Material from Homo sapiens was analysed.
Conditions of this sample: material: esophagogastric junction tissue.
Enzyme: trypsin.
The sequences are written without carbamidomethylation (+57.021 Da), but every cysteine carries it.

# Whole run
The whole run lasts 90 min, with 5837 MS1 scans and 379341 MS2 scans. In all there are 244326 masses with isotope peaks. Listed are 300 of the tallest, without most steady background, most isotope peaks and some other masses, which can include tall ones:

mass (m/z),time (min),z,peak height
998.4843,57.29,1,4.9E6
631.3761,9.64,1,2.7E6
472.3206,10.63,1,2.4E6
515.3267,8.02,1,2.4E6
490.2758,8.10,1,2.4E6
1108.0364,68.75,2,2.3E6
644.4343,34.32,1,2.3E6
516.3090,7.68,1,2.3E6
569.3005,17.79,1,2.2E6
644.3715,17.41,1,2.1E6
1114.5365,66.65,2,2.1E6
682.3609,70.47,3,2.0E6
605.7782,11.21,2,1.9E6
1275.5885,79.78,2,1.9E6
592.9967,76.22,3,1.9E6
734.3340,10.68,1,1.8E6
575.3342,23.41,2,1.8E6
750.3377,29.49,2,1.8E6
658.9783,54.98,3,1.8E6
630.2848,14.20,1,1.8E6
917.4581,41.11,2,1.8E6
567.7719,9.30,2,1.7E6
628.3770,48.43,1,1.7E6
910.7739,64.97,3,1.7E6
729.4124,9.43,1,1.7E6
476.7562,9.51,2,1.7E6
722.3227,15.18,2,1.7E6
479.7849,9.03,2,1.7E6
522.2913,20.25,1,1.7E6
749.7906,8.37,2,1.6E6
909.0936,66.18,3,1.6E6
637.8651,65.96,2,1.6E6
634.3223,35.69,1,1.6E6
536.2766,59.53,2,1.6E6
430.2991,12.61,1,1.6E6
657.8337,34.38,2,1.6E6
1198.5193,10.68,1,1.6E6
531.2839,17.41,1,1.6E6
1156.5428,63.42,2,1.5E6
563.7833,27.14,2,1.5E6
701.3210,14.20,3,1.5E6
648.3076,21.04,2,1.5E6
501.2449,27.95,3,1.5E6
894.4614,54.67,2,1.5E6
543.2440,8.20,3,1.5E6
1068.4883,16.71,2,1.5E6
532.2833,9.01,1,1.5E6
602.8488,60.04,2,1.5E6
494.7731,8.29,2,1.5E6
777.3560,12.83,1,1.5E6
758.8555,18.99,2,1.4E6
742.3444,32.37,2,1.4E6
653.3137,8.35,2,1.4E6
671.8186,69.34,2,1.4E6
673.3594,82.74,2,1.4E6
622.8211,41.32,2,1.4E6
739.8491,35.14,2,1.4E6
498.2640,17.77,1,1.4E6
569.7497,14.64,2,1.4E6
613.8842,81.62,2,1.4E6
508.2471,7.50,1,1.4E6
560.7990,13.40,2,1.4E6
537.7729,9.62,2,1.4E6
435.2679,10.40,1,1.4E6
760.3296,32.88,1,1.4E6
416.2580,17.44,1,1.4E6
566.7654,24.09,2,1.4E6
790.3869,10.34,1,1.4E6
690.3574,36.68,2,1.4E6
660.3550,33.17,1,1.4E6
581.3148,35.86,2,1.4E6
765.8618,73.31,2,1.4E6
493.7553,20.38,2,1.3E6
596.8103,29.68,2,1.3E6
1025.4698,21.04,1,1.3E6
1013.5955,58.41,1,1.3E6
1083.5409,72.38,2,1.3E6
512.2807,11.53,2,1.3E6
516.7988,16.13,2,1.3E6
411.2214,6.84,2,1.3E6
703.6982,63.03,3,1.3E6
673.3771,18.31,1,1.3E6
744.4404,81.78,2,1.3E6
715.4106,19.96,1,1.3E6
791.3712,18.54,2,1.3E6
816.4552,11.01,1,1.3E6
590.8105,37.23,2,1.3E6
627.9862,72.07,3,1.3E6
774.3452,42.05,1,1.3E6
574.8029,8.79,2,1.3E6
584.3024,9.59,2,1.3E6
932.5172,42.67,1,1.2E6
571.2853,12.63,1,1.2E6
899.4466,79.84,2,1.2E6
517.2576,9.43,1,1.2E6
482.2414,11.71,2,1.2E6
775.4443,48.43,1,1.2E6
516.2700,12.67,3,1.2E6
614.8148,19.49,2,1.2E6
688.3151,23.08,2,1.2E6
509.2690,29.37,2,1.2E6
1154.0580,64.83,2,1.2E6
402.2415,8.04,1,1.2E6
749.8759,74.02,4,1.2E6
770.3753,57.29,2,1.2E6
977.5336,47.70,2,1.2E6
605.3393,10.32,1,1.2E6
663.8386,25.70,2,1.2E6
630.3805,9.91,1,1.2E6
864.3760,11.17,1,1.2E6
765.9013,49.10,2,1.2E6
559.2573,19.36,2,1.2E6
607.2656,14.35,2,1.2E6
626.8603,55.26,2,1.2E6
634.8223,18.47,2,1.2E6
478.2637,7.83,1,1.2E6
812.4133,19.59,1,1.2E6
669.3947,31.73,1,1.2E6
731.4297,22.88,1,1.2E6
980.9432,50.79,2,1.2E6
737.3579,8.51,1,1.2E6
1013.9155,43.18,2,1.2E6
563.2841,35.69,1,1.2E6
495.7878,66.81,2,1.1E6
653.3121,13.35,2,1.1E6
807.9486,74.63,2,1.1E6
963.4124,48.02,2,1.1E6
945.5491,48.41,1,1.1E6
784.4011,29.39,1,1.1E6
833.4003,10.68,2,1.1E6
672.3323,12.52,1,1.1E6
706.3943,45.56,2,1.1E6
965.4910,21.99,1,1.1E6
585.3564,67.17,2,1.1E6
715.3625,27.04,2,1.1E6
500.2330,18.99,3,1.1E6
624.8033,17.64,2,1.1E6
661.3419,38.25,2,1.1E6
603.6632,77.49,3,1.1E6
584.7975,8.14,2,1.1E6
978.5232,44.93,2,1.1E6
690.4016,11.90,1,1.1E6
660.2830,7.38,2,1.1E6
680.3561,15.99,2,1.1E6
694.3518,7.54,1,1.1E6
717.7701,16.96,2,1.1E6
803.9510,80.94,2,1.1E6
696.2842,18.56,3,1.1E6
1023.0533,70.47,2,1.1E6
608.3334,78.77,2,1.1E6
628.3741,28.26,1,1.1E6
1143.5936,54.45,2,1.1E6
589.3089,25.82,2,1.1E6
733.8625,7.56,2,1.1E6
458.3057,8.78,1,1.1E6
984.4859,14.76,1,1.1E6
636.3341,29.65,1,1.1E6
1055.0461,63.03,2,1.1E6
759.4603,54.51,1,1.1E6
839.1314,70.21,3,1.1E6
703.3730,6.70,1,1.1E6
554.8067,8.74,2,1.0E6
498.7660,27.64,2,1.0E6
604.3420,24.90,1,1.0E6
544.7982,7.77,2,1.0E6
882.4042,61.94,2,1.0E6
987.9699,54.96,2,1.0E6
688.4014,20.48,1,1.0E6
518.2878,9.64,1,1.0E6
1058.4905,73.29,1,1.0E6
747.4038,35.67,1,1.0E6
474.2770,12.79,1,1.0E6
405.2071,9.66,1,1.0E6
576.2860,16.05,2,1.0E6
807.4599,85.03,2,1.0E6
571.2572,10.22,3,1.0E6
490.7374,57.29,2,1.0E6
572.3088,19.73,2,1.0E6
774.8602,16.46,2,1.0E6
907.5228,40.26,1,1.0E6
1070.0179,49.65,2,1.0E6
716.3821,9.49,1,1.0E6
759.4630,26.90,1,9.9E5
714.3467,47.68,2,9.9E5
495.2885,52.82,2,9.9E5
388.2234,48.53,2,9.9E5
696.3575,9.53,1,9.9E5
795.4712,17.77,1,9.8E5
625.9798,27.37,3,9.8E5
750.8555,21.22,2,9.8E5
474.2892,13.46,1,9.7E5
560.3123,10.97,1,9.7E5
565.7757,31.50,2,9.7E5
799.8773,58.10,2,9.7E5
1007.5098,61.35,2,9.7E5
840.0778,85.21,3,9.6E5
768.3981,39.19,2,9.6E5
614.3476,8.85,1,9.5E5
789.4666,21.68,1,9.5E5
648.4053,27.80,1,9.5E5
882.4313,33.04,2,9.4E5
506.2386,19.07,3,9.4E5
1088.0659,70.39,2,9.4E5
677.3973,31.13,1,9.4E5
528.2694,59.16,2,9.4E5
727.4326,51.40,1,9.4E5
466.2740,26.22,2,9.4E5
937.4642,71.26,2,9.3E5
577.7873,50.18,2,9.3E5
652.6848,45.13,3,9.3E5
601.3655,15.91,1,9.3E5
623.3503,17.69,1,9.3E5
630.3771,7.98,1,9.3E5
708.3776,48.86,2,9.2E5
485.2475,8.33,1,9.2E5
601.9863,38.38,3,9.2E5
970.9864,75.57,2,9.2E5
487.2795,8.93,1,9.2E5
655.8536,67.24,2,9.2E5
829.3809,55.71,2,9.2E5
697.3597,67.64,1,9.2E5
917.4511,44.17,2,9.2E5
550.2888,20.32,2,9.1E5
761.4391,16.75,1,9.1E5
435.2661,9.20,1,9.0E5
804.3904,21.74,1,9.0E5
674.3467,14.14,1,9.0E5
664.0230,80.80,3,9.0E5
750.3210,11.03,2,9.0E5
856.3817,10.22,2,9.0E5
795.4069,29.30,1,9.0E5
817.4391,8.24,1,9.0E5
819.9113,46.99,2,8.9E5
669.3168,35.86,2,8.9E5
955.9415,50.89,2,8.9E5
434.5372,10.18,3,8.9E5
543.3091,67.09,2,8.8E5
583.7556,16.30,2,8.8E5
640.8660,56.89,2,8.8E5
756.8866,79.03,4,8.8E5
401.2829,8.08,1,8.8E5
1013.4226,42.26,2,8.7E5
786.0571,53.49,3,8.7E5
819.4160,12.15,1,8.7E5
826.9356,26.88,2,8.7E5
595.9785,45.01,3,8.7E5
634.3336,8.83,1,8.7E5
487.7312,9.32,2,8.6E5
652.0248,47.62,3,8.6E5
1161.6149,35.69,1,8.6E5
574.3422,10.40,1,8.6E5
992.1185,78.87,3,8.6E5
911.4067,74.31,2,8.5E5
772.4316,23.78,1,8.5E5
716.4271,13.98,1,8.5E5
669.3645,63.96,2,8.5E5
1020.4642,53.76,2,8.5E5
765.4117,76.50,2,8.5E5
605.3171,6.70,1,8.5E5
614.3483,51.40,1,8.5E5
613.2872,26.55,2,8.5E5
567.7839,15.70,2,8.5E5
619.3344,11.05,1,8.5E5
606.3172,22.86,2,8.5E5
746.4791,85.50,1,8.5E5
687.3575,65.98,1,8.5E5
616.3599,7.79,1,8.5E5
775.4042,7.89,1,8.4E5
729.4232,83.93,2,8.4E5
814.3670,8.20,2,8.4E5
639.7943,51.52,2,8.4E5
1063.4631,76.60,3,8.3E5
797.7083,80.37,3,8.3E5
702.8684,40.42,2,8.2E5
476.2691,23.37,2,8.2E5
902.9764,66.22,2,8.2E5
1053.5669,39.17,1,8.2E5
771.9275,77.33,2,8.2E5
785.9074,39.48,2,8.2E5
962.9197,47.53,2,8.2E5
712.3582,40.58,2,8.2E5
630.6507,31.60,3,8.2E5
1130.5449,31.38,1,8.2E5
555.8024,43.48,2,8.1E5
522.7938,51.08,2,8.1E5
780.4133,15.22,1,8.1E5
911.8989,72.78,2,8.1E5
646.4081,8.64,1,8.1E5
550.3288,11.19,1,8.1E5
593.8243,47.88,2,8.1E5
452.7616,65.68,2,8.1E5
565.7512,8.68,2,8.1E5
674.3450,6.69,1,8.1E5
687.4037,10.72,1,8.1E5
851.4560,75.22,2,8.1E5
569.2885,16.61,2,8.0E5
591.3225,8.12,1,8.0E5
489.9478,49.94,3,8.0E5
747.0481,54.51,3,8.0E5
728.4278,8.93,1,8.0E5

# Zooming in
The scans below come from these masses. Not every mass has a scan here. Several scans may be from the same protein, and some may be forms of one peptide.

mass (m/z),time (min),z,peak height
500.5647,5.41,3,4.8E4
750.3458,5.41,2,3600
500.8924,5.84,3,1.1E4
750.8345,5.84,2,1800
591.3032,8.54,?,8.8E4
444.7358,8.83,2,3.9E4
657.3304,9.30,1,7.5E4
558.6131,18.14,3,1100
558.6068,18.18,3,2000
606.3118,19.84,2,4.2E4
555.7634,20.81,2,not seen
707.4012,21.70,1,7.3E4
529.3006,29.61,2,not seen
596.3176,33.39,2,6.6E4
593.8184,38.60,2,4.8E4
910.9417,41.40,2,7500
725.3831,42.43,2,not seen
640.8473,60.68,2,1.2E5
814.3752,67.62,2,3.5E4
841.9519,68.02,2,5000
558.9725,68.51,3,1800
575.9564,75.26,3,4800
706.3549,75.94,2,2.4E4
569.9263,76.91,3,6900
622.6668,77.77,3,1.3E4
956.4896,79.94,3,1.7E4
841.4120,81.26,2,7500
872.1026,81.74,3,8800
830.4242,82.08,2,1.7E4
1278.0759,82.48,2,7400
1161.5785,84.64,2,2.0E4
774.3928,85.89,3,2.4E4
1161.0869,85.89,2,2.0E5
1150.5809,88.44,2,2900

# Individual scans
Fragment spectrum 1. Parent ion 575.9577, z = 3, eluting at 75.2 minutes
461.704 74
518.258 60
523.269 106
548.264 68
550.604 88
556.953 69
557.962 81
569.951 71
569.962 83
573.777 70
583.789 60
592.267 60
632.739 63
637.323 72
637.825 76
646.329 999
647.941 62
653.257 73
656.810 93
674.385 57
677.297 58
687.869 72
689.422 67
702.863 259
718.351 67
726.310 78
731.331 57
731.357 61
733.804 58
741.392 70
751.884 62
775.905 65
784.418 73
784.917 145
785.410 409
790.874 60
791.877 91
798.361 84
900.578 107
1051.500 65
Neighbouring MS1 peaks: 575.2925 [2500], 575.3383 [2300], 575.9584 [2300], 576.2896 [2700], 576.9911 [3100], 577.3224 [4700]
Best candidate: unassigned

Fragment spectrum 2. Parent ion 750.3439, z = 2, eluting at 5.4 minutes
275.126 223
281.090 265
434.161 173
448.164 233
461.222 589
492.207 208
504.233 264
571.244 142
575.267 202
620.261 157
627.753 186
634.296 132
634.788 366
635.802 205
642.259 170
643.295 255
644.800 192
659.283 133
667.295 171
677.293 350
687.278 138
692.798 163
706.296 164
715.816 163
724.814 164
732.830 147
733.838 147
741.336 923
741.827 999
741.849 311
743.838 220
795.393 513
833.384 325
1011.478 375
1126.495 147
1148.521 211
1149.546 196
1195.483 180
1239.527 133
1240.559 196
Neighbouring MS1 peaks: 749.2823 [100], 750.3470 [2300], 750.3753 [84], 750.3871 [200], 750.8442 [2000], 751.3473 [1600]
Best candidate: VDHHTDKYENNK
Posterior probability: 99%
Matched peaks:
275.126 223 ?
281.090 265 ?
434.161 173 ?
448.164 233 ?
461.222 589 ?
492.207 208 ?
504.233 264 y4
571.244 142 ?
575.267 202 ?
620.261 157 b10²⁺
627.753 186 ?
634.296 132 y10-H2O²⁺
634.788 366 y10-NH3²⁺
635.802 205 ?
642.259 170 ?
643.295 255 y10²⁺
644.800 192 ?
659.283 133 ?
667.295 171 y5
677.293 350 b11²⁺
687.278 138 b6-H2O
692.798 163 ?
706.296 164 ?
715.816 163 ?
724.814 164 ?
732.830 147 ?
733.838 147 ?
741.336 923 precursor-H2O²⁺
741.827 999 precursor-NH3²⁺
741.849 311 ?
743.838 220 ?
795.393 513 y6
833.384 325 b7
1011.478 375 y8
1126.495 147 ?
1148.521 211 y9
1149.546 196 ?
1195.483 180 ?
1239.527 133 b10
1240.559 196 ?

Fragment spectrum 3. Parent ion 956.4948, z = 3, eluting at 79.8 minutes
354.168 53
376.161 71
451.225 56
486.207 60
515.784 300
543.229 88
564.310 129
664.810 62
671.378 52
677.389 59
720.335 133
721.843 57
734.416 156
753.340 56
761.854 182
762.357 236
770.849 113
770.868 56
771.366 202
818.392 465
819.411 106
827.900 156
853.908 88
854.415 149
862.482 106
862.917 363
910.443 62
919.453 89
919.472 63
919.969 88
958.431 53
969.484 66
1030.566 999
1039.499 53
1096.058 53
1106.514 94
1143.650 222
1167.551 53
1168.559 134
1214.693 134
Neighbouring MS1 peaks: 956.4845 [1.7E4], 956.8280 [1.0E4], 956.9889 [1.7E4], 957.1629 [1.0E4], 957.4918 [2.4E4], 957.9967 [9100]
Best candidate: GGGGFGAGPGPGGLQSGQTIALPAQGLIEFR
Posterior probability: 90%
Matched peaks:
354.168 53 ?
376.161 71 b5
451.225 56 y3
486.207 60 b7-H2O
515.784 300 y9²⁺
543.229 88 b8-H2O
564.310 129 y4
664.810 62 ?
671.378 52 ?
677.389 59 y5
720.335 133 ?
721.843 57 ?
734.416 156 y6
753.340 56 ?
761.854 182 ?
762.357 236 ?
770.849 113 ?
770.868 56 ?
771.366 202 ?
818.392 465 ?
819.411 106 ?
827.900 156 ?
853.908 88 ?
854.415 149 ?
862.482 106 y7
862.917 363 ?
910.443 62 ?
919.453 89 ?
919.472 63 ?
919.969 88 ?
958.431 53 ?
969.484 66 ?
1030.566 999 y9
1039.499 53 b14
1096.058 53 ?
1106.514 94 ?
1143.650 222 y10
1167.551 53 b15
1168.559 134 ?
1214.693 134 y11

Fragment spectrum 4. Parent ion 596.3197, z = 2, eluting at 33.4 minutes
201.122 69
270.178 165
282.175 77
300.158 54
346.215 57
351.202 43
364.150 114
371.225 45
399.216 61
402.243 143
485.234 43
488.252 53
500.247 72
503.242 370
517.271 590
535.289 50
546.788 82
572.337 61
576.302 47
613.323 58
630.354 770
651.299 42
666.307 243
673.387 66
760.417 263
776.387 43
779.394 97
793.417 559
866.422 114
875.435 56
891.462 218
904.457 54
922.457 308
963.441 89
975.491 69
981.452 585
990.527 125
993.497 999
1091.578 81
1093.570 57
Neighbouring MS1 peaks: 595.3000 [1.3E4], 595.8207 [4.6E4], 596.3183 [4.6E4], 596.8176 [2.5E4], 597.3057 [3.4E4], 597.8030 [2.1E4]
Best candidate: VVAEYLN(deam)GAVR
Posterior probability: 90%
Matched peaks:
201.122 69 ?
270.178 165 b3
282.175 77 ?
300.158 54 ?
346.215 57 ?
351.202 43 ?
364.150 114 int(AEY)
371.225 45 ?
399.216 61 ?
402.243 143 y4
485.234 43 ?
488.252 53 y9-H2O²⁺
500.247 72 y5-NH3
503.242 370 ?
517.271 590 y5
535.289 50 ?
546.788 82 y10²⁺
572.337 61 ?
576.302 47 ?
613.323 58 y6-NH3
630.354 770 y6
651.299 42 ?
666.307 243 ?
673.387 66 ?
760.417 263 ?
776.387 43 y7-NH3
779.394 97 ?
793.417 559 y7
866.422 114 ?
875.435 56 ?
891.462 218 ?
904.457 54 y8-H2O
922.457 308 y8
963.441 89 ?
975.491 69 y9-H2O
981.452 585 ?
990.527 125 ?
993.497 999 y9
1091.578 81 ?
1093.570 57 ?

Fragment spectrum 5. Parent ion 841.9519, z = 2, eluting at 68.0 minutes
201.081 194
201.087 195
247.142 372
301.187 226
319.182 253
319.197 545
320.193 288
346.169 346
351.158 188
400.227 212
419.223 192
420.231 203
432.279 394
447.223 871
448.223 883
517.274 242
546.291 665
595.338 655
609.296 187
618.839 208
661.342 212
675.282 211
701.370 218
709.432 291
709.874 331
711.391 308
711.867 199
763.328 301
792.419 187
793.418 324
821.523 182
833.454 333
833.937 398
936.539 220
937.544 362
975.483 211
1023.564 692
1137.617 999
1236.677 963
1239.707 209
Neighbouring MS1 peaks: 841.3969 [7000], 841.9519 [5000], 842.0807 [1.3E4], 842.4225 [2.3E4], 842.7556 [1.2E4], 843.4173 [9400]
Best candidate: VFAEVNSDLIYITAK
Posterior probability: 99%
Matched peaks:
201.081 194 ?
201.087 195 int(AE)
247.142 372 b2
301.187 226 y3-H2O
319.182 253 ?
319.197 545 y3
320.193 288 ?
346.169 346 ?
351.158 188 ?
400.227 212 ?
419.223 192 ?
420.231 203 ?
432.279 394 y4
447.223 871 b4
448.223 883 ?
517.274 242 ?
546.291 665 b5
595.338 655 y5
609.296 187 ?
618.839 208 y11²⁺
661.342 212 ?
675.282 211 ?
701.370 218 ?
709.432 291 ?
709.874 331 y13-H2O²⁺
711.391 308 ?
711.867 199 ?
763.328 301 ?
792.419 187 y14²⁺
793.418 324 ?
821.523 182 y7
833.454 333 precursor-NH3²⁺
833.937 398 ?
936.539 220 y8
937.544 362 ?
975.483 211 b9
1023.564 692 y9
1137.617 999 y10
1236.677 963 y11
1239.707 209 ?

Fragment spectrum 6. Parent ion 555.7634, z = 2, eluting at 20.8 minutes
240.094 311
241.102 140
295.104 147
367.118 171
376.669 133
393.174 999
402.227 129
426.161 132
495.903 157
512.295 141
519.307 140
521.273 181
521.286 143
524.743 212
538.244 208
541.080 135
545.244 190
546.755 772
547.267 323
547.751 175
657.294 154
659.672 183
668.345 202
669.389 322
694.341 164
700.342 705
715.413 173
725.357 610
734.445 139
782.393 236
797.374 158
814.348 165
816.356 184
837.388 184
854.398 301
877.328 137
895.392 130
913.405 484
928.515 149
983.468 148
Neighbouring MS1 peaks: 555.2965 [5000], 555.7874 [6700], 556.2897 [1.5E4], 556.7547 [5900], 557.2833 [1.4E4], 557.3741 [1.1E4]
Best candidate: QQEGFKPNY
Posterior probability: 99%
Matched peaks:
240.094 311 b2-NH3
241.102 140 ?
295.104 147 ?
367.118 171 ?
376.669 133 ?
393.174 999 y3
402.227 129 ?
426.161 132 b4-NH3
495.903 157 ?
512.295 141 ?
519.307 140 ?
521.273 181 y4
521.286 143 ?
524.743 212 ?
538.244 208 ?
541.080 135 ?
545.244 190 ?
546.755 772 precursor-H2O²⁺
547.267 323 ?
547.751 175 ?
657.294 154 ?
659.672 183 ?
668.345 202 ?
669.389 322 ?
694.341 164 ?
700.342 705 b6-H2O
715.413 173 ?
725.357 610 y6
734.445 139 ?
782.393 236 ?
797.374 158 ?
814.348 165 ?
816.356 184 ?
837.388 184 ?
854.398 301 y7
877.328 137 ?
895.392 130 ?
913.405 484 ?
928.515 149 ?
983.468 148 ?

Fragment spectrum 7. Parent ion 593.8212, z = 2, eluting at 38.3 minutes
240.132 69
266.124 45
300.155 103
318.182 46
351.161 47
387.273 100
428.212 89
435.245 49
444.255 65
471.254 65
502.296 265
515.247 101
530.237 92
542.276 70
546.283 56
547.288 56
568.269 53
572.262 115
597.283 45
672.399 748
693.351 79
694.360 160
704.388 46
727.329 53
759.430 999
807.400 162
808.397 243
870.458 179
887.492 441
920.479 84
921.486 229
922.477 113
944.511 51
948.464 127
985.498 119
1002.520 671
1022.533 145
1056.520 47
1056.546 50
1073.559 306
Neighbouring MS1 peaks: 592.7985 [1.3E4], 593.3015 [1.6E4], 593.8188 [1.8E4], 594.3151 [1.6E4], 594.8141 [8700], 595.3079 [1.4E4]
Best candidate: LADQSGLDVIR
Posterior probability: 99%
Matched peaks:
240.132 69 ?
266.124 45 ?
300.155 103 b3
318.182 46 ?
351.161 47 ?
387.273 100 y3
428.212 89 b4
435.245 49 y8-H2O²⁺
444.255 65 y8²⁺
471.254 65 ?
502.296 265 y4
515.247 101 b5
530.237 92 ?
542.276 70 ?
546.283 56 ?
547.288 56 ?
568.269 53 ?
572.262 115 b6
597.283 45 ?
672.399 748 y6
693.351 79 ?
694.360 160 ?
704.388 46 ?
727.329 53 ?
759.430 999 y7
807.400 162 ?
808.397 243 ?
870.458 179 y8-NH3
887.492 441 y8
920.479 84 ?
921.486 229 ?
922.477 113 ?
944.511 51 ?
948.464 127 ?
985.498 119 y9-NH3
1002.520 671 y9
1022.533 145 ?
1056.520 47 y10-NH3
1056.546 50 ?
1073.559 306 y10
Probable co-eluting peptide: YTLNFEAAQK, 2+, precursor 592.80. Ions: y5 546.283, y6 693.351, y7 807.400, y8 920.479

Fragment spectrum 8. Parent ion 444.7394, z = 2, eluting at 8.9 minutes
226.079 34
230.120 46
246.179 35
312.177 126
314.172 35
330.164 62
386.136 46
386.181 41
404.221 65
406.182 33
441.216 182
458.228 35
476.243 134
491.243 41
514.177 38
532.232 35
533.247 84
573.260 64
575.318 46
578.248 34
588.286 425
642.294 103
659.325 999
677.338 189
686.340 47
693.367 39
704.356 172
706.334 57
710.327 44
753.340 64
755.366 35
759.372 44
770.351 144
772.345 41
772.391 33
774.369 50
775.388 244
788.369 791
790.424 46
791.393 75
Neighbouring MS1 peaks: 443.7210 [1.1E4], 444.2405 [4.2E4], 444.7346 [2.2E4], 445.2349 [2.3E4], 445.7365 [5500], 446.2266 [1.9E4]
Best candidate: IAEVGAGGSK
Posterior probability: 85%
Matched peaks:
226.079 34 ?
230.120 46 ?
246.179 35 ?
312.177 126 ?
314.172 35 b3
330.164 62 ?
386.136 46 ?
386.181 41 ?
404.221 65 ?
406.182 33 ?
441.216 182 ?
458.228 35 y6-H2O
476.243 134 y6
491.243 41 ?
514.177 38 ?
532.232 35 ?
533.247 84 ?
573.260 64 ?
575.318 46 y7
578.248 34 ?
588.286 425 ?
642.294 103 ?
659.325 999 ?
677.338 189 ?
686.340 47 y8-H2O
693.367 39 ?
704.356 172 y8
706.334 57 ?
710.327 44 ?
753.340 64 ?
755.366 35 ?
759.372 44 ?
770.351 144 ?
772.345 41 ?
772.391 33 ?
774.369 50 ?
775.388 244 y9
788.369 791 ?
790.424 46 ?
791.393 75 ?

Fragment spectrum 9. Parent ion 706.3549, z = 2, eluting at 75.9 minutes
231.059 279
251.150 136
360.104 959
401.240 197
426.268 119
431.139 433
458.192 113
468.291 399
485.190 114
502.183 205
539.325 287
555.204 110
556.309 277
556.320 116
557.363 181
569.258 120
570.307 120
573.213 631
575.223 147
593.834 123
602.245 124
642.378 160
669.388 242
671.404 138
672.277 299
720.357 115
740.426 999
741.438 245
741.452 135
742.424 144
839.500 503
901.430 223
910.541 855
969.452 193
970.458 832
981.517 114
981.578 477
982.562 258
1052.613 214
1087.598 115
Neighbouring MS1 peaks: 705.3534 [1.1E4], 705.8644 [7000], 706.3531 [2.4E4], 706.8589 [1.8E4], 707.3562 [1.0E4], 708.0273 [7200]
Best candidate: DDEAAAVALSSLIH
Posterior probability: 99%
Matched peaks:
231.059 279 b2
251.150 136 y2-H2O
360.104 959 b3
401.240 197 int(LSSL)
426.268 119 ?
431.139 433 b4
458.192 113 ?
468.291 399 ?
485.190 114 ?
502.183 205 b5
539.325 287 ?
555.204 110 b6-H2O
556.309 277 y5
556.320 116 ?
557.363 181 ?
569.258 120 ?
570.307 120 ?
573.213 631 b6
575.223 147 ?
593.834 123 ?
602.245 124 ?
642.378 160 ?
669.388 242 y6
671.404 138 ?
672.277 299 b7
720.357 115 ?
740.426 999 y7
741.438 245 ?
741.452 135 ?
742.424 144 ?
839.500 503 y8
901.430 223 ?
910.541 855 y9
969.452 193 ?
970.458 832 ?
981.517 114 ?
981.578 477 y10
982.562 258 ?
1052.613 214 y11
1087.598 115 ?

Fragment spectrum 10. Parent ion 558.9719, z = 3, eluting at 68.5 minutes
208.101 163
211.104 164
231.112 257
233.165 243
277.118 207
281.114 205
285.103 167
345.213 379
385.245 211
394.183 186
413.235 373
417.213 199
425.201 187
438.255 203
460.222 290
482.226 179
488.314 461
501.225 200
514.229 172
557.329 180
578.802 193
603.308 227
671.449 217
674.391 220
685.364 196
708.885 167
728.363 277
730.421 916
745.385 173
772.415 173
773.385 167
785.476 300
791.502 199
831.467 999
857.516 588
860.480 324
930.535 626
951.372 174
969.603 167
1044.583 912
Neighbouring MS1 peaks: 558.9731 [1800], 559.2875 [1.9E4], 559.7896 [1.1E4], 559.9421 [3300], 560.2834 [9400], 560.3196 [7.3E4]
Best candidate: LQEFLNVTSVHLFK
Posterior probability: 80%
Matched peaks:
208.101 163 ?
211.104 164 ?
231.112 257 ?
233.165 243 ?
277.118 207 ?
281.114 205 ?
285.103 167 ?
345.213 379 ?
385.245 211 ?
394.183 186 ?
413.235 373 ?
417.213 199 ?
425.201 187 ?
438.255 203 ?
460.222 290 ?
482.226 179 ?
488.314 461 ?
501.225 200 ?
514.229 172 ?
557.329 180 ?
578.802 193 ?
603.308 227 ?
671.449 217 ?
674.391 220 ?
685.364 196 ?
708.885 167 ?
728.363 277 b6-NH3
730.421 916 y6
745.385 173 b6
772.415 173 y13-H2O²⁺
773.385 167 ?
785.476 300 ?
791.502 199 ?
831.467 999 y7
857.516 588 ?
860.480 324 ?
930.535 626 y8
951.372 174 ?
969.603 167 ?
1044.583 912 y9

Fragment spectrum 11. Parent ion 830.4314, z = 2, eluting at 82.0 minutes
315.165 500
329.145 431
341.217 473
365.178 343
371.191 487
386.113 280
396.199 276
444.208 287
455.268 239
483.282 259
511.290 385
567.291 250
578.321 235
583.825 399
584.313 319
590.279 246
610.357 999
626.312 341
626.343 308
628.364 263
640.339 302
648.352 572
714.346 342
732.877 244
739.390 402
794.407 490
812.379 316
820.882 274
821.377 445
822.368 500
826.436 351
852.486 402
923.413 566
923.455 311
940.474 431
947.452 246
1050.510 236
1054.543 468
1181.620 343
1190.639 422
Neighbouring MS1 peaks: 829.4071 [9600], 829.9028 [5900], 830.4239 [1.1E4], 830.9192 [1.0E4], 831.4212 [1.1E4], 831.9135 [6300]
Best candidate: NLSPVVSNELLEQAF
Posterior probability: 90%
Matched peaks:
315.165 500 b3
329.145 431 int(EQA)
341.217 473 ?
365.178 343 y3
371.191 487 int(LEQ)
386.113 280 ?
396.199 276 ?
444.208 287 int(SNEL)
455.268 239 ?
483.282 259 ?
511.290 385 b5
567.291 250 ?
578.321 235 ?
583.825 399 ?
584.313 319 ?
590.279 246 y5-NH3
610.357 999 b6
626.312 341 int(PVVSNE)
626.343 308 ?
628.364 263 ?
640.339 302 ?
648.352 572 ?
714.346 342 ?
732.877 244 ?
739.390 402 ?
794.407 490 b8-NH3
812.379 316 ?
820.882 274 ?
821.377 445 ?
822.368 500 ?
826.436 351 ?
852.486 402 ?
923.413 566 ?
923.455 311 b9-NH3
940.474 431 b9
947.452 246 ?
1050.510 236 y9
1054.543 468 ?
1181.620 343 ?
1190.639 422 ?

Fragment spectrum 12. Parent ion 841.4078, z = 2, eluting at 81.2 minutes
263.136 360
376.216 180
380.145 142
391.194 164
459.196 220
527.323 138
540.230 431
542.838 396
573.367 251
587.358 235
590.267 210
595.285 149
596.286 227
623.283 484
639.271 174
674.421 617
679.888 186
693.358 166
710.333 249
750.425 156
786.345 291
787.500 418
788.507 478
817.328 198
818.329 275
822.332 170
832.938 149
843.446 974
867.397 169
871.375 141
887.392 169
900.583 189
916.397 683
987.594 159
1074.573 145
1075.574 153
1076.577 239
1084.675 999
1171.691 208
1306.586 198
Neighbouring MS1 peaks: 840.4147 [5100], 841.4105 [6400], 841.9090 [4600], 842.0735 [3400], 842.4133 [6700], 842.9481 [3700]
Best candidate: HNYECLVYVQLPF
Posterior probability: 70%
Matched peaks:
263.136 360 y2
376.216 180 y3
380.145 142 ?
391.194 164 ?
459.196 220 ?
527.323 138 ?
540.230 431 b8²⁺
542.838 396 ?
573.367 251 ?
587.358 235 ?
590.267 210 ?
595.285 149 ?
596.286 227 ?
623.283 484 ?
639.271 174 ?
674.421 617 ?
679.888 186 ?
693.358 166 ?
710.333 249 b11²⁺
750.425 156 ?
786.345 291 ?
787.500 418 ?
788.507 478 ?
817.328 198 b6
818.329 275 ?
822.332 170 ?
832.938 149 ?
843.446 974 ?
867.397 169 ?
871.375 141 ?
887.392 169 ?
900.583 189 ?
916.397 683 b7
987.594 159 ?
1074.573 145 ?
1075.574 153 ?
1076.577 239 ?
1084.675 999 ?
1171.691 208 ?
1306.586 198 b10

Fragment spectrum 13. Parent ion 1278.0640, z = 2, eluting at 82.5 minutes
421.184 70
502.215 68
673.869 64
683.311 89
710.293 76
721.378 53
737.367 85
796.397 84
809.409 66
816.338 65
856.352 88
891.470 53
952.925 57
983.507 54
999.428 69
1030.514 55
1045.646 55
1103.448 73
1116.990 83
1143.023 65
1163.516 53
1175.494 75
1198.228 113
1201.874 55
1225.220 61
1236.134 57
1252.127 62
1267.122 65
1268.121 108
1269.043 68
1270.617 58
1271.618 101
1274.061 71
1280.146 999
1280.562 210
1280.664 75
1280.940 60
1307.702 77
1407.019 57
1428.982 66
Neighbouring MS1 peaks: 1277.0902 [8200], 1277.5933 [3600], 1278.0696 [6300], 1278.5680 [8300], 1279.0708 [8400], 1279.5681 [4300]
Best candidate: SWSYGQFEDGILDTCLYVMDR
Posterior probability: 60%
Matched peaks:
421.184 70 y3
502.215 68 ?
673.869 64 ?
683.311 89 y5
710.293 76 ?
721.378 53 ?
737.367 85 ?
796.397 84 y6
809.409 66 ?
816.338 65 ?
856.352 88 b7
891.470 53 ?
952.925 57 ?
983.507 54 ?
999.428 69 ?
1030.514 55 ?
1045.646 55 ?
1103.448 73 ?
1116.990 83 ?
1143.023 65 ?
1163.516 53 ?
1175.494 75 ?
1198.228 113 ?
1201.874 55 ?
1225.220 61 ?
1236.134 57 ?
1252.127 62 ?
1267.122 65 ?
1268.121 108 ?
1269.043 68 precursor-H2O²⁺
1270.617 58 ?
1271.618 101 ?
1274.061 71 ?
1280.146 999 ?
1280.562 210 ?
1280.664 75 ?
1280.940 60 ?
1307.702 77 ?
1407.019 57 ?
1428.982 66 ?

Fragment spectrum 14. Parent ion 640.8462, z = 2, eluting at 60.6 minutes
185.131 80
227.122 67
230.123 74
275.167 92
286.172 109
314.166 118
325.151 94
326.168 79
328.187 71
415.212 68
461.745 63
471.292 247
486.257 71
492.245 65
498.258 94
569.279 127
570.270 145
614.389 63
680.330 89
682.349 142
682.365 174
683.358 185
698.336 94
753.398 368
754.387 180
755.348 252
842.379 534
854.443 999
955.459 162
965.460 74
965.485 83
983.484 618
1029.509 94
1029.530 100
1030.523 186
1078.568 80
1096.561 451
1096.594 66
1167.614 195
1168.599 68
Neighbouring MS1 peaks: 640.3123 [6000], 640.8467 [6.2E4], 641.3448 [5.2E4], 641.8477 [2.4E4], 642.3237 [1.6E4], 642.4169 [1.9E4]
Best candidate: LALETALMYGAK
Posterior probability: 99%
Matched peaks:
185.131 80 b2
227.122 67 ?
230.123 74 ?
275.167 92 y3
286.172 109 ?
314.166 118 ?
325.151 94 ?
326.168 79 ?
328.187 71 ?
415.212 68 ?
461.745 63 ?
471.292 247 ?
486.257 71 ?
492.245 65 y9²⁺
498.258 94 ?
569.279 127 y5
570.270 145 ?
614.389 63 ?
680.330 89 ?
682.349 142 ?
682.365 174 y6
683.358 185 ?
698.336 94 ?
753.398 368 y7
754.387 180 ?
755.348 252 ?
842.379 534 ?
854.443 999 y8
955.459 162 ?
965.460 74 ?
965.485 83 y9-H2O
983.484 618 y9
1029.509 94 ?
1029.530 100 ?
1030.523 186 ?
1078.568 80 y10-H2O
1096.561 451 y10
1096.594 66 ?
1167.614 195 y11
1168.599 68 ?

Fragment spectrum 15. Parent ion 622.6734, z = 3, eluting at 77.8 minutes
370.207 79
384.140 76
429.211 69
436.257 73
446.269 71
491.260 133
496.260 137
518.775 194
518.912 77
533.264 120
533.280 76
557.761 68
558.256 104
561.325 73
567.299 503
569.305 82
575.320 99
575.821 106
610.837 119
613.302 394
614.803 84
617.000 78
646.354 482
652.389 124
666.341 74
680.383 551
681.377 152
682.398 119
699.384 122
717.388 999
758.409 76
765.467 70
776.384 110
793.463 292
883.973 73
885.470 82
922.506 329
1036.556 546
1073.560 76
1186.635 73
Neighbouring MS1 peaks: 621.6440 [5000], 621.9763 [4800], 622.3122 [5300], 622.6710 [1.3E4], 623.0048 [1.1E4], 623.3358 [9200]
Best candidate: no peptide assigned

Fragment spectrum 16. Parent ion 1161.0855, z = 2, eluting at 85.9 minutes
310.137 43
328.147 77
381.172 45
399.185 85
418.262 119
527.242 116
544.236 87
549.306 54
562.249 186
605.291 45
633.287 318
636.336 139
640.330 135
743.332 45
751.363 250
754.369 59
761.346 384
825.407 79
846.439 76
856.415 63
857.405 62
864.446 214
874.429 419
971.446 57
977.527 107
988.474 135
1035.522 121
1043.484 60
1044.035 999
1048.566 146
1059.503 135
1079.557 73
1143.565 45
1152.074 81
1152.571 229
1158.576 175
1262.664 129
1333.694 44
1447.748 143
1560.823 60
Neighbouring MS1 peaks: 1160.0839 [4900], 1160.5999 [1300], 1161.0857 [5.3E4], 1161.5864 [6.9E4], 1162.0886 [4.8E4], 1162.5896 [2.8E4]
Best candidate: YAPTEAQLNAVDALIDSMSLAK
Posterior probability: 99%
Matched peaks:
310.137 43 int(PTE-H2O)
328.147 77 int(PTE)
381.172 45 ?
399.185 85 int(APTE)
418.262 119 y4
527.242 116 int(PTEAQ)
544.236 87 b5-H2O
549.306 54 y5
562.249 186 b5
605.291 45 a6
633.287 318 b6
636.336 139 y6
640.330 135 int(PTEAQL)
743.332 45 b7-H2O
751.363 250 y7
754.369 59 ?
761.346 384 b7
825.407 79 ?
846.439 76 y8-H2O
856.415 63 b8-H2O
857.405 62 b8-NH3
864.446 214 y8
874.429 419 b8
971.446 57 b9-NH3
977.527 107 y9
988.474 135 b9
1035.522 121 y20-NH3²⁺
1043.484 60 ?
1044.035 999 y20²⁺
1048.566 146 y10
1059.503 135 b10
1079.557 73 y21²⁺
1143.565 45 ?
1152.074 81 precursor-H2O²⁺
1152.571 229 precursor-NH3²⁺
1158.576 175 b11
1262.664 129 y12
1333.694 44 y13
1447.748 143 y14
1560.823 60 y15

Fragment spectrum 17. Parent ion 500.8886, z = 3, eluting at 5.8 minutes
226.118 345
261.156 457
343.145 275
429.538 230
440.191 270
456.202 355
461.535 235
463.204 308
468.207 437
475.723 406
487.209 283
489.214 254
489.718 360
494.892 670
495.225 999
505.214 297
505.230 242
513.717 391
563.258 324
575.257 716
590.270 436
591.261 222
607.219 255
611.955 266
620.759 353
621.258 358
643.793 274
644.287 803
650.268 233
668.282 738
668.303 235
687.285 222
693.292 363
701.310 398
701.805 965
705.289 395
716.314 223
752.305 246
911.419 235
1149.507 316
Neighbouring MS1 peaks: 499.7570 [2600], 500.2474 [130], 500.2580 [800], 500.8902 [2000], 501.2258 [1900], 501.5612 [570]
Relative to scan 2, the neutral mass is about 0.97 Da heavier. Shifted by that mass, divided by the ion's charge: scan 2's b10²⁺ to 620.759, y5 to 668.282, y9 to 1149.507, y10²⁺ to 643.793.
Best candidate: VDHHTDKYEN(deam)NK
Posterior probability: 98%
Matched peaks:
226.118 345 ?
261.156 457 y2
343.145 275 ?
429.538 230 ?
440.191 270 ?
456.202 355 y7²⁺
461.535 235 ?
463.204 308 ?
468.207 437 ?
475.723 406 ?
487.209 283 y4-H2O
489.214 254 b4
489.718 360 b8-H2O²⁺
494.892 670 precursor-H2O³⁺
495.225 999 precursor-NH3³⁺
505.214 297 ?
505.230 242 y4
513.717 391 ?
563.258 324 b9²⁺
575.257 716 y9²⁺
590.270 436 b5
591.261 222 ?
607.219 255 ?
611.955 266 ?
620.759 353 b10²⁺
621.258 358 b10²⁺ 13C
643.793 274 y10²⁺
644.287 803 ?
650.268 233 y5-H2O
668.282 738 y5
668.303 235 ?
687.285 222 b6-H2O
693.292 363 ?
701.310 398 y11²⁺
701.805 965 ?
705.289 395 b6
716.314 223 ?
752.305 246 ?
911.419 235 y7
1149.507 316 y9

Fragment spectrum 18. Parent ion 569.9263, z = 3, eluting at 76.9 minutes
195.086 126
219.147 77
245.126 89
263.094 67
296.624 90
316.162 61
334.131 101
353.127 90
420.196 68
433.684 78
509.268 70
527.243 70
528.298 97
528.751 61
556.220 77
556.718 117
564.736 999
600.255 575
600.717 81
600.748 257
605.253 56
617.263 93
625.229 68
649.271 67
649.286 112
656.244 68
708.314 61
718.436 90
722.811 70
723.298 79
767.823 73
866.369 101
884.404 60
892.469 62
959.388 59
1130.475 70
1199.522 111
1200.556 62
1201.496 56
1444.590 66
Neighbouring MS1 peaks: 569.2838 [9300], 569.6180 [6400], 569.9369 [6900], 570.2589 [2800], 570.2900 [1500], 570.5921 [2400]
Best candidate: HGHVCFQFDAPFVF
Posterior probability: 65%
Matched peaks:
195.086 126 b2
219.147 77 ?
245.126 89 int(PF)
263.094 67 ?
296.624 90 ?
316.162 61 int(APF)
334.131 101 ?
353.127 90 ?
420.196 68 ?
433.684 78 b7²⁺
509.268 70 y4
527.243 70 ?
528.298 97 ?
528.751 61 ?
556.220 77 b9-NH3²⁺
556.718 117 ?
564.736 999 b9²⁺
600.255 575 b10²⁺
600.717 81 ?
600.748 257 ?
605.253 56 ?
617.263 93 ?
625.229 68 ?
649.271 67 ?
649.286 112 ?
656.244 68 ?
708.314 61 ?
718.436 90 ?
722.811 70 ?
723.298 79 ?
767.823 73 ?
866.369 101 b7
884.404 60 ?
892.469 62 ?
959.388 59 ?
1130.475 70 ?
1199.522 111 b10
1200.556 62 ?
1201.496 56 ?
1444.590 66 ?

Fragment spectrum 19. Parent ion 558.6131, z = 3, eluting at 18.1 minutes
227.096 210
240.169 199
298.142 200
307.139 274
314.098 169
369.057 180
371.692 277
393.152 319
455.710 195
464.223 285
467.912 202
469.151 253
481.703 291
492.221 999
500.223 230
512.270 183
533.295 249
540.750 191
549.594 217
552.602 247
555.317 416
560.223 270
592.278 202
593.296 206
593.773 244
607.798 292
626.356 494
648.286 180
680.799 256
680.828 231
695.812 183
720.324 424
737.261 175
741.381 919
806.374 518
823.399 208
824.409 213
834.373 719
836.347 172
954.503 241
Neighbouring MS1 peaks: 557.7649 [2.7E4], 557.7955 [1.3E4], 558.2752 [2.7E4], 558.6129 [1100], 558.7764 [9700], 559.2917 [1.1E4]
Best candidate: DGT(-h2o)HVVENVDATHIGK
Posterior probability: 20%
Could also be: D(-h2o)GTHVVENVDATHIGK (15%)
Matched peaks (best match):
227.096 210 ?
240.169 199 ?
298.142 200 ?
307.139 274 ?
314.098 169 ?
369.057 180 ?
371.692 277 ?
393.152 319 b4
455.710 195 ?
464.223 285 a5
467.912 202 ?
469.151 253 ?
481.703 291 ?
492.221 999 b5
500.223 230 ?
512.270 183 ?
533.295 249 ?
540.750 191 ?
549.594 217 ?
552.602 247 precursor-H2O³⁺
555.317 416 y5
560.223 270 ?
592.278 202 ?
593.296 206 ?
593.773 244 ?
607.798 292 ?
626.356 494 y6
648.286 180 ?
680.799 256 ?
680.828 231 ?
695.812 183 ?
720.324 424 b7
737.261 175 ?
741.381 919 y7
806.374 518 a8
823.399 208 ?
824.409 213 ?
834.373 719 b8
836.347 172 ?
954.503 241 y9

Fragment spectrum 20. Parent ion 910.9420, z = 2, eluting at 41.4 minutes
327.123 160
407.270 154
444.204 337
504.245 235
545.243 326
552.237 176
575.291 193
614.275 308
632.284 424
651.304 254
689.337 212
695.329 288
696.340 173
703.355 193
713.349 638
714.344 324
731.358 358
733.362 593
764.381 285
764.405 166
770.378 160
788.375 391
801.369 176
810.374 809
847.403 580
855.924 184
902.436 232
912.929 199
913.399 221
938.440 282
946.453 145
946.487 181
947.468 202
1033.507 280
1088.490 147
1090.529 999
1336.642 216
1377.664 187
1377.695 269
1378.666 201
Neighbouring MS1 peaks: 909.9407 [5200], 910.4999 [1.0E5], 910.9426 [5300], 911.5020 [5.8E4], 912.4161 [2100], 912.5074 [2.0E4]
Best candidate: AEGSVTSVGSVNPAENFR
Posterior probability: 90%
Matched peaks:
327.123 160 ?
407.270 154 ?
444.204 337 b5
504.245 235 ?
545.243 326 ?
552.237 176 ?
575.291 193 ?
614.275 308 b7-H2O
632.284 424 b7
651.304 254 ?
689.337 212 y13²⁺
695.329 288 ?
696.340 173 ?
703.355 193 a8
713.349 638 b8-H2O
714.344 324 ?
731.358 358 b8
733.362 593 y6
764.381 285 ?
764.405 166 ?
770.378 160 b9-H2O
788.375 391 b9
801.369 176 ?
810.374 809 ?
847.403 580 y7
855.924 184 ?
902.436 232 precursor-NH3²⁺
912.929 199 ?
913.399 221 ?
938.440 282 ?
946.453 145 ?
946.487 181 y8
947.468 202 ?
1033.507 280 y9
1088.490 147 ?
1090.529 999 y10
1336.642 216 ?
1377.664 187 y13
1377.695 269 ?
1378.666 201 y13 13C

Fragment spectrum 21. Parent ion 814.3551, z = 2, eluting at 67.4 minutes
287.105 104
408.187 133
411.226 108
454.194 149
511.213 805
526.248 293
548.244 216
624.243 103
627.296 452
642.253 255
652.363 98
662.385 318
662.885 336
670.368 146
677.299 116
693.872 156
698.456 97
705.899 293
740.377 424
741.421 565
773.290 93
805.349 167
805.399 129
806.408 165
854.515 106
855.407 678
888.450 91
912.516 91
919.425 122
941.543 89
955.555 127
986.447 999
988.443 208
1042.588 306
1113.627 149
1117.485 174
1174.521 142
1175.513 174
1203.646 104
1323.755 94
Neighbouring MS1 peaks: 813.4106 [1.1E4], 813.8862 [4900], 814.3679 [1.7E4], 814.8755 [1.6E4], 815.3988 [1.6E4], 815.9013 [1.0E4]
Best candidate: (pyro)-QIGGDGMMDITDTYK
Posterior probability: 99%
Matched peaks:
287.105 104 ?
408.187 133 ?
411.226 108 y3
454.194 149 b5
511.213 805 b6
526.248 293 y4
548.244 216 ?
624.243 103 b7-H2O
627.296 452 y5
642.253 255 b7
652.363 98 ?
662.385 318 ?
662.885 336 ?
670.368 146 ?
677.299 116 ?
693.872 156 ?
698.456 97 ?
705.899 293 ?
740.377 424 y6
741.421 565 ?
773.290 93 b8
805.349 167 precursor-H2O²⁺
805.399 129 ?
806.408 165 ?
854.515 106 ?
855.407 678 y7
888.450 91 ?
912.516 91 ?
919.425 122 ?
941.543 89 ?
955.555 127 ?
986.447 999 y8
988.443 208 ?
1042.588 306 ?
1113.627 149 ?
1117.485 174 y9
1174.521 142 ?
1175.513 174 ?
1203.646 104 ?
1323.755 94 ?

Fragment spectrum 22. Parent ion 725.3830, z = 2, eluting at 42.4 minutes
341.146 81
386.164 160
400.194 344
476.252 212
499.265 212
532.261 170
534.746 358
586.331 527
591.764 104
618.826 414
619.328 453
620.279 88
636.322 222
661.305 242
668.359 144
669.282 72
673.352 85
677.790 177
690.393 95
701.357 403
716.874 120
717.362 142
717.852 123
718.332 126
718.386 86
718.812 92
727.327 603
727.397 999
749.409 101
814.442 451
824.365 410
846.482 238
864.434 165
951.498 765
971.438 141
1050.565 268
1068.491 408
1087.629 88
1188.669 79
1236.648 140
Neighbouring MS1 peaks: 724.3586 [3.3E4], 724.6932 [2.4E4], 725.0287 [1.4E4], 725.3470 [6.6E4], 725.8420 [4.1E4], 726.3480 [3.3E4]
Best candidate: NVWVHLDGPGVTR
Posterior probability: 99%
Matched peaks:
341.146 81 ?
386.164 160 ?
400.194 344 b3
476.252 212 y9²⁺
499.265 212 b4
532.261 170 ?
534.746 358 ?
586.331 527 y6
591.764 104 ?
618.826 414 y11²⁺
619.328 453 y11²⁺ 13C
620.279 88 ?
636.322 222 b5
661.305 242 ?
668.359 144 y12²⁺
669.282 72 ?
673.352 85 ?
677.790 177 ?
690.393 95 ?
701.357 403 y7
716.874 120 precursor-NH3²⁺
717.362 142 ?
717.852 123 ?
718.332 126 ?
718.386 86 ?
718.812 92 ?
727.327 603 ?
727.397 999 ?
749.409 101 b6
814.442 451 y8
824.365 410 ?
846.482 238 ?
864.434 165 b7
951.498 765 y9
971.438 141 ?
1050.565 268 y10
1068.491 408 ?
1087.629 88 ?
1188.669 79 ?
1236.648 140 y11

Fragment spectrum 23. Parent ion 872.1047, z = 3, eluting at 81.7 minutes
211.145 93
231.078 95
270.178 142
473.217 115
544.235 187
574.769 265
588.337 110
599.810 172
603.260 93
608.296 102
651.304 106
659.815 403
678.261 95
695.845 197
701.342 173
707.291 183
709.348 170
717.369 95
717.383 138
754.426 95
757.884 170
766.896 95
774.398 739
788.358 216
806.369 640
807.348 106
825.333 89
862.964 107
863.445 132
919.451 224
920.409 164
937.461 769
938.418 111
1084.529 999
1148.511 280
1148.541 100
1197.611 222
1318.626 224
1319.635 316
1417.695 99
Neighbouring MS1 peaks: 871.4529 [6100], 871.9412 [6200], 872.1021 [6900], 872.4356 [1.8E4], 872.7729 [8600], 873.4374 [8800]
Best candidate: EREEYVLNDIGVIFYGEVNDIK
Posterior probability: 99%
Matched peaks:
211.145 93 ?
231.078 95 ?
270.178 142 ?
473.217 115 ?
544.235 187 b4
574.769 265 b9²⁺
588.337 110 y5
599.810 172 ?
603.260 93 ?
608.296 102 ?
651.304 106 b11-NH3²⁺
659.815 403 b11²⁺
678.261 95 ?
695.845 197 ?
701.342 173 ?
707.291 183 b5
709.348 170 b12²⁺
717.369 95 ?
717.383 138 y6
754.426 95 ?
757.884 170 ?
766.896 95 ?
774.398 739 y7
788.358 216 b6-H2O
806.369 640 b6
807.348 106 ?
825.333 89 ?
862.964 107 ?
863.445 132 ?
919.451 224 b7
920.409 164 ?
937.461 769 y8
938.418 111 ?
1084.529 999 y9
1148.511 280 b9
1148.541 100 ?
1197.611 222 y10
1318.626 224 b11
1319.635 316 b11 13C
1417.695 99 b12

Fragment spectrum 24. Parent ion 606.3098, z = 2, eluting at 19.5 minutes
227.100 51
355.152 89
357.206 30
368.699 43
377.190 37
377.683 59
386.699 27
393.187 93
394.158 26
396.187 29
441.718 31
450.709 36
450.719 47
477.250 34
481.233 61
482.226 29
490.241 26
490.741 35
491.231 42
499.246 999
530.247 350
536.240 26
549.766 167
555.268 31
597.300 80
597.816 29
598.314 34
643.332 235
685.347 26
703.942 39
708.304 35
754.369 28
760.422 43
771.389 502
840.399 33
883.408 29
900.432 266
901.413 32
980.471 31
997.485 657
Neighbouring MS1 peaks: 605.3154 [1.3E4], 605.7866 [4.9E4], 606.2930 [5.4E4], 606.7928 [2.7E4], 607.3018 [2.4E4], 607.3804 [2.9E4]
Best candidate: LTPEQLHSMR
Posterior probability: 99%
Matched peaks:
227.100 51 int(PE)
355.152 89 ?
357.206 30 ?
368.699 43 ?
377.190 37 y6-H2O²⁺
377.683 59 y6-NH3²⁺
386.699 27 ?
393.187 93 y3
394.158 26 ?
396.187 29 ?
441.718 31 y7-H2O²⁺
450.709 36 ?
450.719 47 y7²⁺
477.250 34 ?
481.233 61 ?
482.226 29 ?
490.241 26 y8-H2O²⁺
490.741 35 ?
491.231 42 ?
499.246 999 y8²⁺
530.247 350 y4
536.240 26 ?
549.766 167 y9²⁺
555.268 31 ?
597.300 80 precursor-H2O²⁺
597.816 29 ?
598.314 34 ?
643.332 235 y5
685.347 26 ?
703.942 39 ?
708.304 35 ?
754.369 28 y6-NH3
760.422 43 ?
771.389 502 y6
840.399 33 ?
883.408 29 y7-NH3
900.432 266 y7
901.413 32 ?
980.471 31 ?
997.485 657 y8

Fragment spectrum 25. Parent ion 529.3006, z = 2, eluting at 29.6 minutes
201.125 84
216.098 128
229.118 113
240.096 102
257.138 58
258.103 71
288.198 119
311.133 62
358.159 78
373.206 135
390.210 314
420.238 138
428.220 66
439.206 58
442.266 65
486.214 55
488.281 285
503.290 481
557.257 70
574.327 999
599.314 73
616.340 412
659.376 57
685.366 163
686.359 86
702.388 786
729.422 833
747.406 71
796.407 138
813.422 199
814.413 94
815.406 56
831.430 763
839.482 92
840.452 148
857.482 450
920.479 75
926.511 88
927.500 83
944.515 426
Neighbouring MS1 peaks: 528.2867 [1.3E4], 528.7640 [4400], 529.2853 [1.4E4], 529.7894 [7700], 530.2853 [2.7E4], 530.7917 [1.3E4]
Best candidate: ISQLQAELR
Posterior probability: 99%
Matched peaks:
201.125 84 b2
216.098 128 ?
229.118 113 ?
240.096 102 ?
257.138 58 ?
258.103 71 ?
288.198 119 y2
311.133 62 ?
358.159 78 ?
373.206 135 ?
390.210 314 ?
420.238 138 y7-H2O²⁺
428.220 66 ?
439.206 58 ?
442.266 65 b4
486.214 55 ?
488.281 285 y4
503.290 481 ?
557.257 70 ?
574.327 999 ?
599.314 73 y5-NH3
616.340 412 y5
659.376 57 ?
685.366 163 ?
686.359 86 ?
702.388 786 ?
729.422 833 y6
747.406 71 ?
796.407 138 ?
813.422 199 ?
814.413 94 ?
815.406 56 ?
831.430 763 ?
839.482 92 y7-H2O
840.452 148 y7-NH3
857.482 450 y7
920.479 75 ?
926.511 88 y8-H2O
927.500 83 y8-NH3
944.515 426 y8
Probable co-eluting peptide: DLEQAISQR, 2+, precursor 530.27. Ions: b2 229.118, b3 358.159, y3 390.210, y4 503.290, b5 557.257, y5 574.327, y6 702.388, y7 831.430

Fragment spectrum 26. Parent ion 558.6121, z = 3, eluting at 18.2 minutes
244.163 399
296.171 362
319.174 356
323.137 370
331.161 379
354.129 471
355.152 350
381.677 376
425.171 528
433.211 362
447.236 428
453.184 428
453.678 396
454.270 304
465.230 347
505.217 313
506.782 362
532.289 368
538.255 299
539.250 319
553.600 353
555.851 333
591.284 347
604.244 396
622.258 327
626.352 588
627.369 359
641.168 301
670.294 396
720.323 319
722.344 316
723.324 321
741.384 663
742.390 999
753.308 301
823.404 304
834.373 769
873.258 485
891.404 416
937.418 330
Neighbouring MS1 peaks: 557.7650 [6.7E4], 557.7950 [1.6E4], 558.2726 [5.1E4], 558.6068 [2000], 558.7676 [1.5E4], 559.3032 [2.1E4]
Best candidate: DGT(-h2o)HVVENVDATHIGK
Posterior probability: 20%
Could also be: D(-h2o)GTHVVENVDATHIGK (15%)
Matched peaks (best match):
244.163 399 ?
296.171 362 ?
319.174 356 ?
323.137 370 ?
331.161 379 ?
354.129 471 ?
355.152 350 ?
381.677 376 ?
425.171 528 int(DATH)
433.211 362 ?
447.236 428 ?
453.184 428 ?
453.678 396 ?
454.270 304 y4
465.230 347 ?
505.217 313 ?
506.782 362 ?
532.289 368 ?
538.255 299 ?
539.250 319 ?
553.600 353 ?
555.851 333 ?
591.284 347 b6
604.244 396 ?
622.258 327 ?
626.352 588 y6
627.369 359 ?
641.168 301 ?
670.294 396 b13-H2O²⁺
720.323 319 b7
722.344 316 ?
723.324 321 ?
741.384 663 y7
742.390 999 y14-H2O²⁺
753.308 301 ?
823.404 304 ?
834.373 769 b8
873.258 485 ?
891.404 416 ?
937.418 330 ?

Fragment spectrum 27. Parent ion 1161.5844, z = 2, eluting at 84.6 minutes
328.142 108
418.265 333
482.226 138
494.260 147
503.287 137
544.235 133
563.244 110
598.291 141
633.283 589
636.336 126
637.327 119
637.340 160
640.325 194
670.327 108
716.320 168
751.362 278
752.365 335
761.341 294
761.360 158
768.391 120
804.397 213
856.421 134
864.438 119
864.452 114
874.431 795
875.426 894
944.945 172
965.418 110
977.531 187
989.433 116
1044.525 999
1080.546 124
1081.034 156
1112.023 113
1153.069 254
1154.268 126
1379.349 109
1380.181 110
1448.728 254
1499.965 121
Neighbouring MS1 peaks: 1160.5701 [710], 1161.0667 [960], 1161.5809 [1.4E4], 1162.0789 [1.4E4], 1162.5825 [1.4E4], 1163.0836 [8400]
Compared with scan 16, this peptide measures about 1.00 Da heavier. Recurring here: scan 16's b6, b7, b8, y4, y6, y7, y8 and y9. Moved by the same mass, divided by the ion's charge: scan 16's y14 to 1448.728, y20²⁺ to 1044.525.
Best candidate: YAPTEAQLN(deam)AVDALIDSMSLAK
Posterior probability: 80%
Matched peaks:
328.142 108 ?
418.265 333 y4
482.226 138 ?
494.260 147 ?
503.287 137 ?
544.235 133 b5-H2O
563.244 110 ?
598.291 141 ?
633.283 589 b6
636.336 126 y6
637.327 119 ?
637.340 160 ?
640.325 194 int(PTEAQL)
670.327 108 ?
716.320 168 ?
751.362 278 y7
752.365 335 ?
761.341 294 b7
761.360 158 ?
768.391 120 ?
804.397 213 ?
856.421 134 b8-H2O
864.438 119 ?
864.452 114 y8
874.431 795 b8
875.426 894 ?
944.945 172 ?
965.418 110 ?
977.531 187 y9
989.433 116 ?
1044.525 999 y20²⁺
1080.546 124 ?
1081.034 156 ?
1112.023 113 ?
1153.069 254 precursor-NH3²⁺
1154.268 126 ?
1379.349 109 ?
1380.181 110 ?
1448.728 254 y14
1499.965 121 ?

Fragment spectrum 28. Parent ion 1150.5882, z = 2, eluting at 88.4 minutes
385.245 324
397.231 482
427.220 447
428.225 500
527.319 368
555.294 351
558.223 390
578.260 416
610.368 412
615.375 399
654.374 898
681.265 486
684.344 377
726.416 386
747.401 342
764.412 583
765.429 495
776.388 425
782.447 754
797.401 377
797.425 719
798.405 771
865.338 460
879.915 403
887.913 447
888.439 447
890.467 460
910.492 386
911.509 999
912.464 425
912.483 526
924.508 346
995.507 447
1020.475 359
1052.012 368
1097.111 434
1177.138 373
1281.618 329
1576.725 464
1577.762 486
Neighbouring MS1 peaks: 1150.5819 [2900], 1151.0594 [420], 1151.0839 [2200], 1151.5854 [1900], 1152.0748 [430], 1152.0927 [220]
Best candidate: EAVLIQAGEYMGQLLEQASLH
Posterior probability: 55%
Matched peaks:
385.245 324 ?
397.231 482 ?
427.220 447 ?
428.225 500 ?
527.319 368 ?
555.294 351 y5
558.223 390 ?
578.260 416 ?
610.368 412 ?
615.375 399 ?
654.374 898 b6
681.265 486 ?
684.344 377 y6
726.416 386 ?
747.401 342 ?
764.412 583 ?
765.429 495 b8-NH3
776.388 425 ?
782.447 754 b8
797.401 377 ?
797.425 719 y7
798.405 771 ?
865.338 460 ?
879.915 403 ?
887.913 447 y16²⁺
888.439 447 ?
890.467 460 ?
910.492 386 y8
911.509 999 ?
912.464 425 ?
912.483 526 ?
924.508 346 ?
995.507 447 ?
1020.475 359 ?
1052.012 368 ?
1097.111 434 ?
1177.138 373 ?
1281.618 329 ?
1576.725 464 ?
1577.762 486 ?

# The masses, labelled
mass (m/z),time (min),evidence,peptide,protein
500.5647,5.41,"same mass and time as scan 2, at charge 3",VDHHTDKYENNK,F13A1
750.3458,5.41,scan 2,VDHHTDKYENNK,F13A1
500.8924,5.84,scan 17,VDHHTDKYEN(deam)NK,F13A1
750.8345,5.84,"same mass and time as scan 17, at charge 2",VDHHTDKYEN(deam)NK,F13A1
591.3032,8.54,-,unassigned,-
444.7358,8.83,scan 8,IAEVGAGGSK,PURB
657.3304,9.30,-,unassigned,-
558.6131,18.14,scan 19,DGT(-h2o)HVVENVDATHIGK (only a guess),"F13A1, if the peptide is right"
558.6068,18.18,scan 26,DGT(-h2o)HVVENVDATHIGK (only a guess),"F13A1, if the peptide is right"
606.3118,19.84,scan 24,LTPEQLHSMR,COA3
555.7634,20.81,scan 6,QQEGFKPNY,PSPC1
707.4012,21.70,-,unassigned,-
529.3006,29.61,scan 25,ISQLQAELR,B3GAT3
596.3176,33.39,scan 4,VVAEYLN(deam)GAVR,MRPL43
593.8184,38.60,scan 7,LADQSGLDVIR,MRPL43
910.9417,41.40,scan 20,AEGSVTSVGSVNPAENFR,XRCC5
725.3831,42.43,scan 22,NVWVHLDGPGVTR,F13A1
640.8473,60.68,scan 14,LALETALMYGAK,F13A1
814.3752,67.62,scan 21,(pyro)-QIGGDGMMDITDTYK,F13A1
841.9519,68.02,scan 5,VFAEVNSDLIYITAK,F13A1
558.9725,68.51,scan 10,LQEFLNVTSVHLFK (uncertain),"F13A1, if the peptide is right"
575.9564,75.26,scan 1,unassigned,-
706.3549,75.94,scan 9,DDEAAAVALSSLIH,XRCC5
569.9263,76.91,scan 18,HGHVCFQFDAPFVF (uncertain),"F13A1, if the peptide is right"
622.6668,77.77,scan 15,unassigned,-
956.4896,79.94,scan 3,GGGGFGAGPGPGGLQSGQTIALPAQGLIEFR,PURB
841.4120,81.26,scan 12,HNYECLVYVQLPF (uncertain),"XRCC5, if the peptide is right"
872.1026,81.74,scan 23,EREEYVLNDIGVIFYGEVNDIK,F13A1
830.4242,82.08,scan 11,NLSPVVSNELLEQAF,PSPC1
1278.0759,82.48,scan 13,SWSYGQFEDGILDTCLYVMDR (uncertain),"F13A1, if the peptide is right"
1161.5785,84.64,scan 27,YAPTEAQLN(deam)AVDALIDSMSLAK (uncertain),"XRCC5, if the peptide is right"
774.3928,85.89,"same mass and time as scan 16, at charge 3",YAPTEAQLNAVDALIDSMSLAK,XRCC5
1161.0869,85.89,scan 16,YAPTEAQLNAVDALIDSMSLAK,XRCC5
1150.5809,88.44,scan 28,EAVLIQAGEYMGQLLEQASLH (uncertain),"F13A1, if the peptide is right"

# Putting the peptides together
- Scans 2, 5, 14, 17, 21, 22 and 23: 6 peptides of Coagulation factor XIII A chain (F13A1, P00488). These scans cover residues 63-74, 201-222, 432-446, 469-483, 493-504 and 663-675 of its 732 residues. Scans 10, 13, 18, 19, 26 and 28 may belong here too.
- Scans 3 and 8: 2 peptides of Transcriptional regulator protein Pur-beta (PURB, Q96QR8). These scans cover residues 61-70 and 153-183 of its 312 residues.
- Scans 4 and 7: 2 peptides of Large ribosomal subunit protein mL43 (MRPL43, Q8N983). These scans cover residues 75-85 and 104-114 of its 215 residues.
- Scans 6 and 11: 2 peptides of Paraspeckle component 1 (PSPC1, Q8WXF1). These scans cover residues 162-176 and 375-383 of its 523 residues.
- Scans 9, 16 and 20: 3 peptides of X-ray repair cross-complementing protein 5 (XRCC5, P13010). These scans cover residues 369-382, 444-465 and 582-599 of its 732 residues. Scans 12 and 27 may belong here too.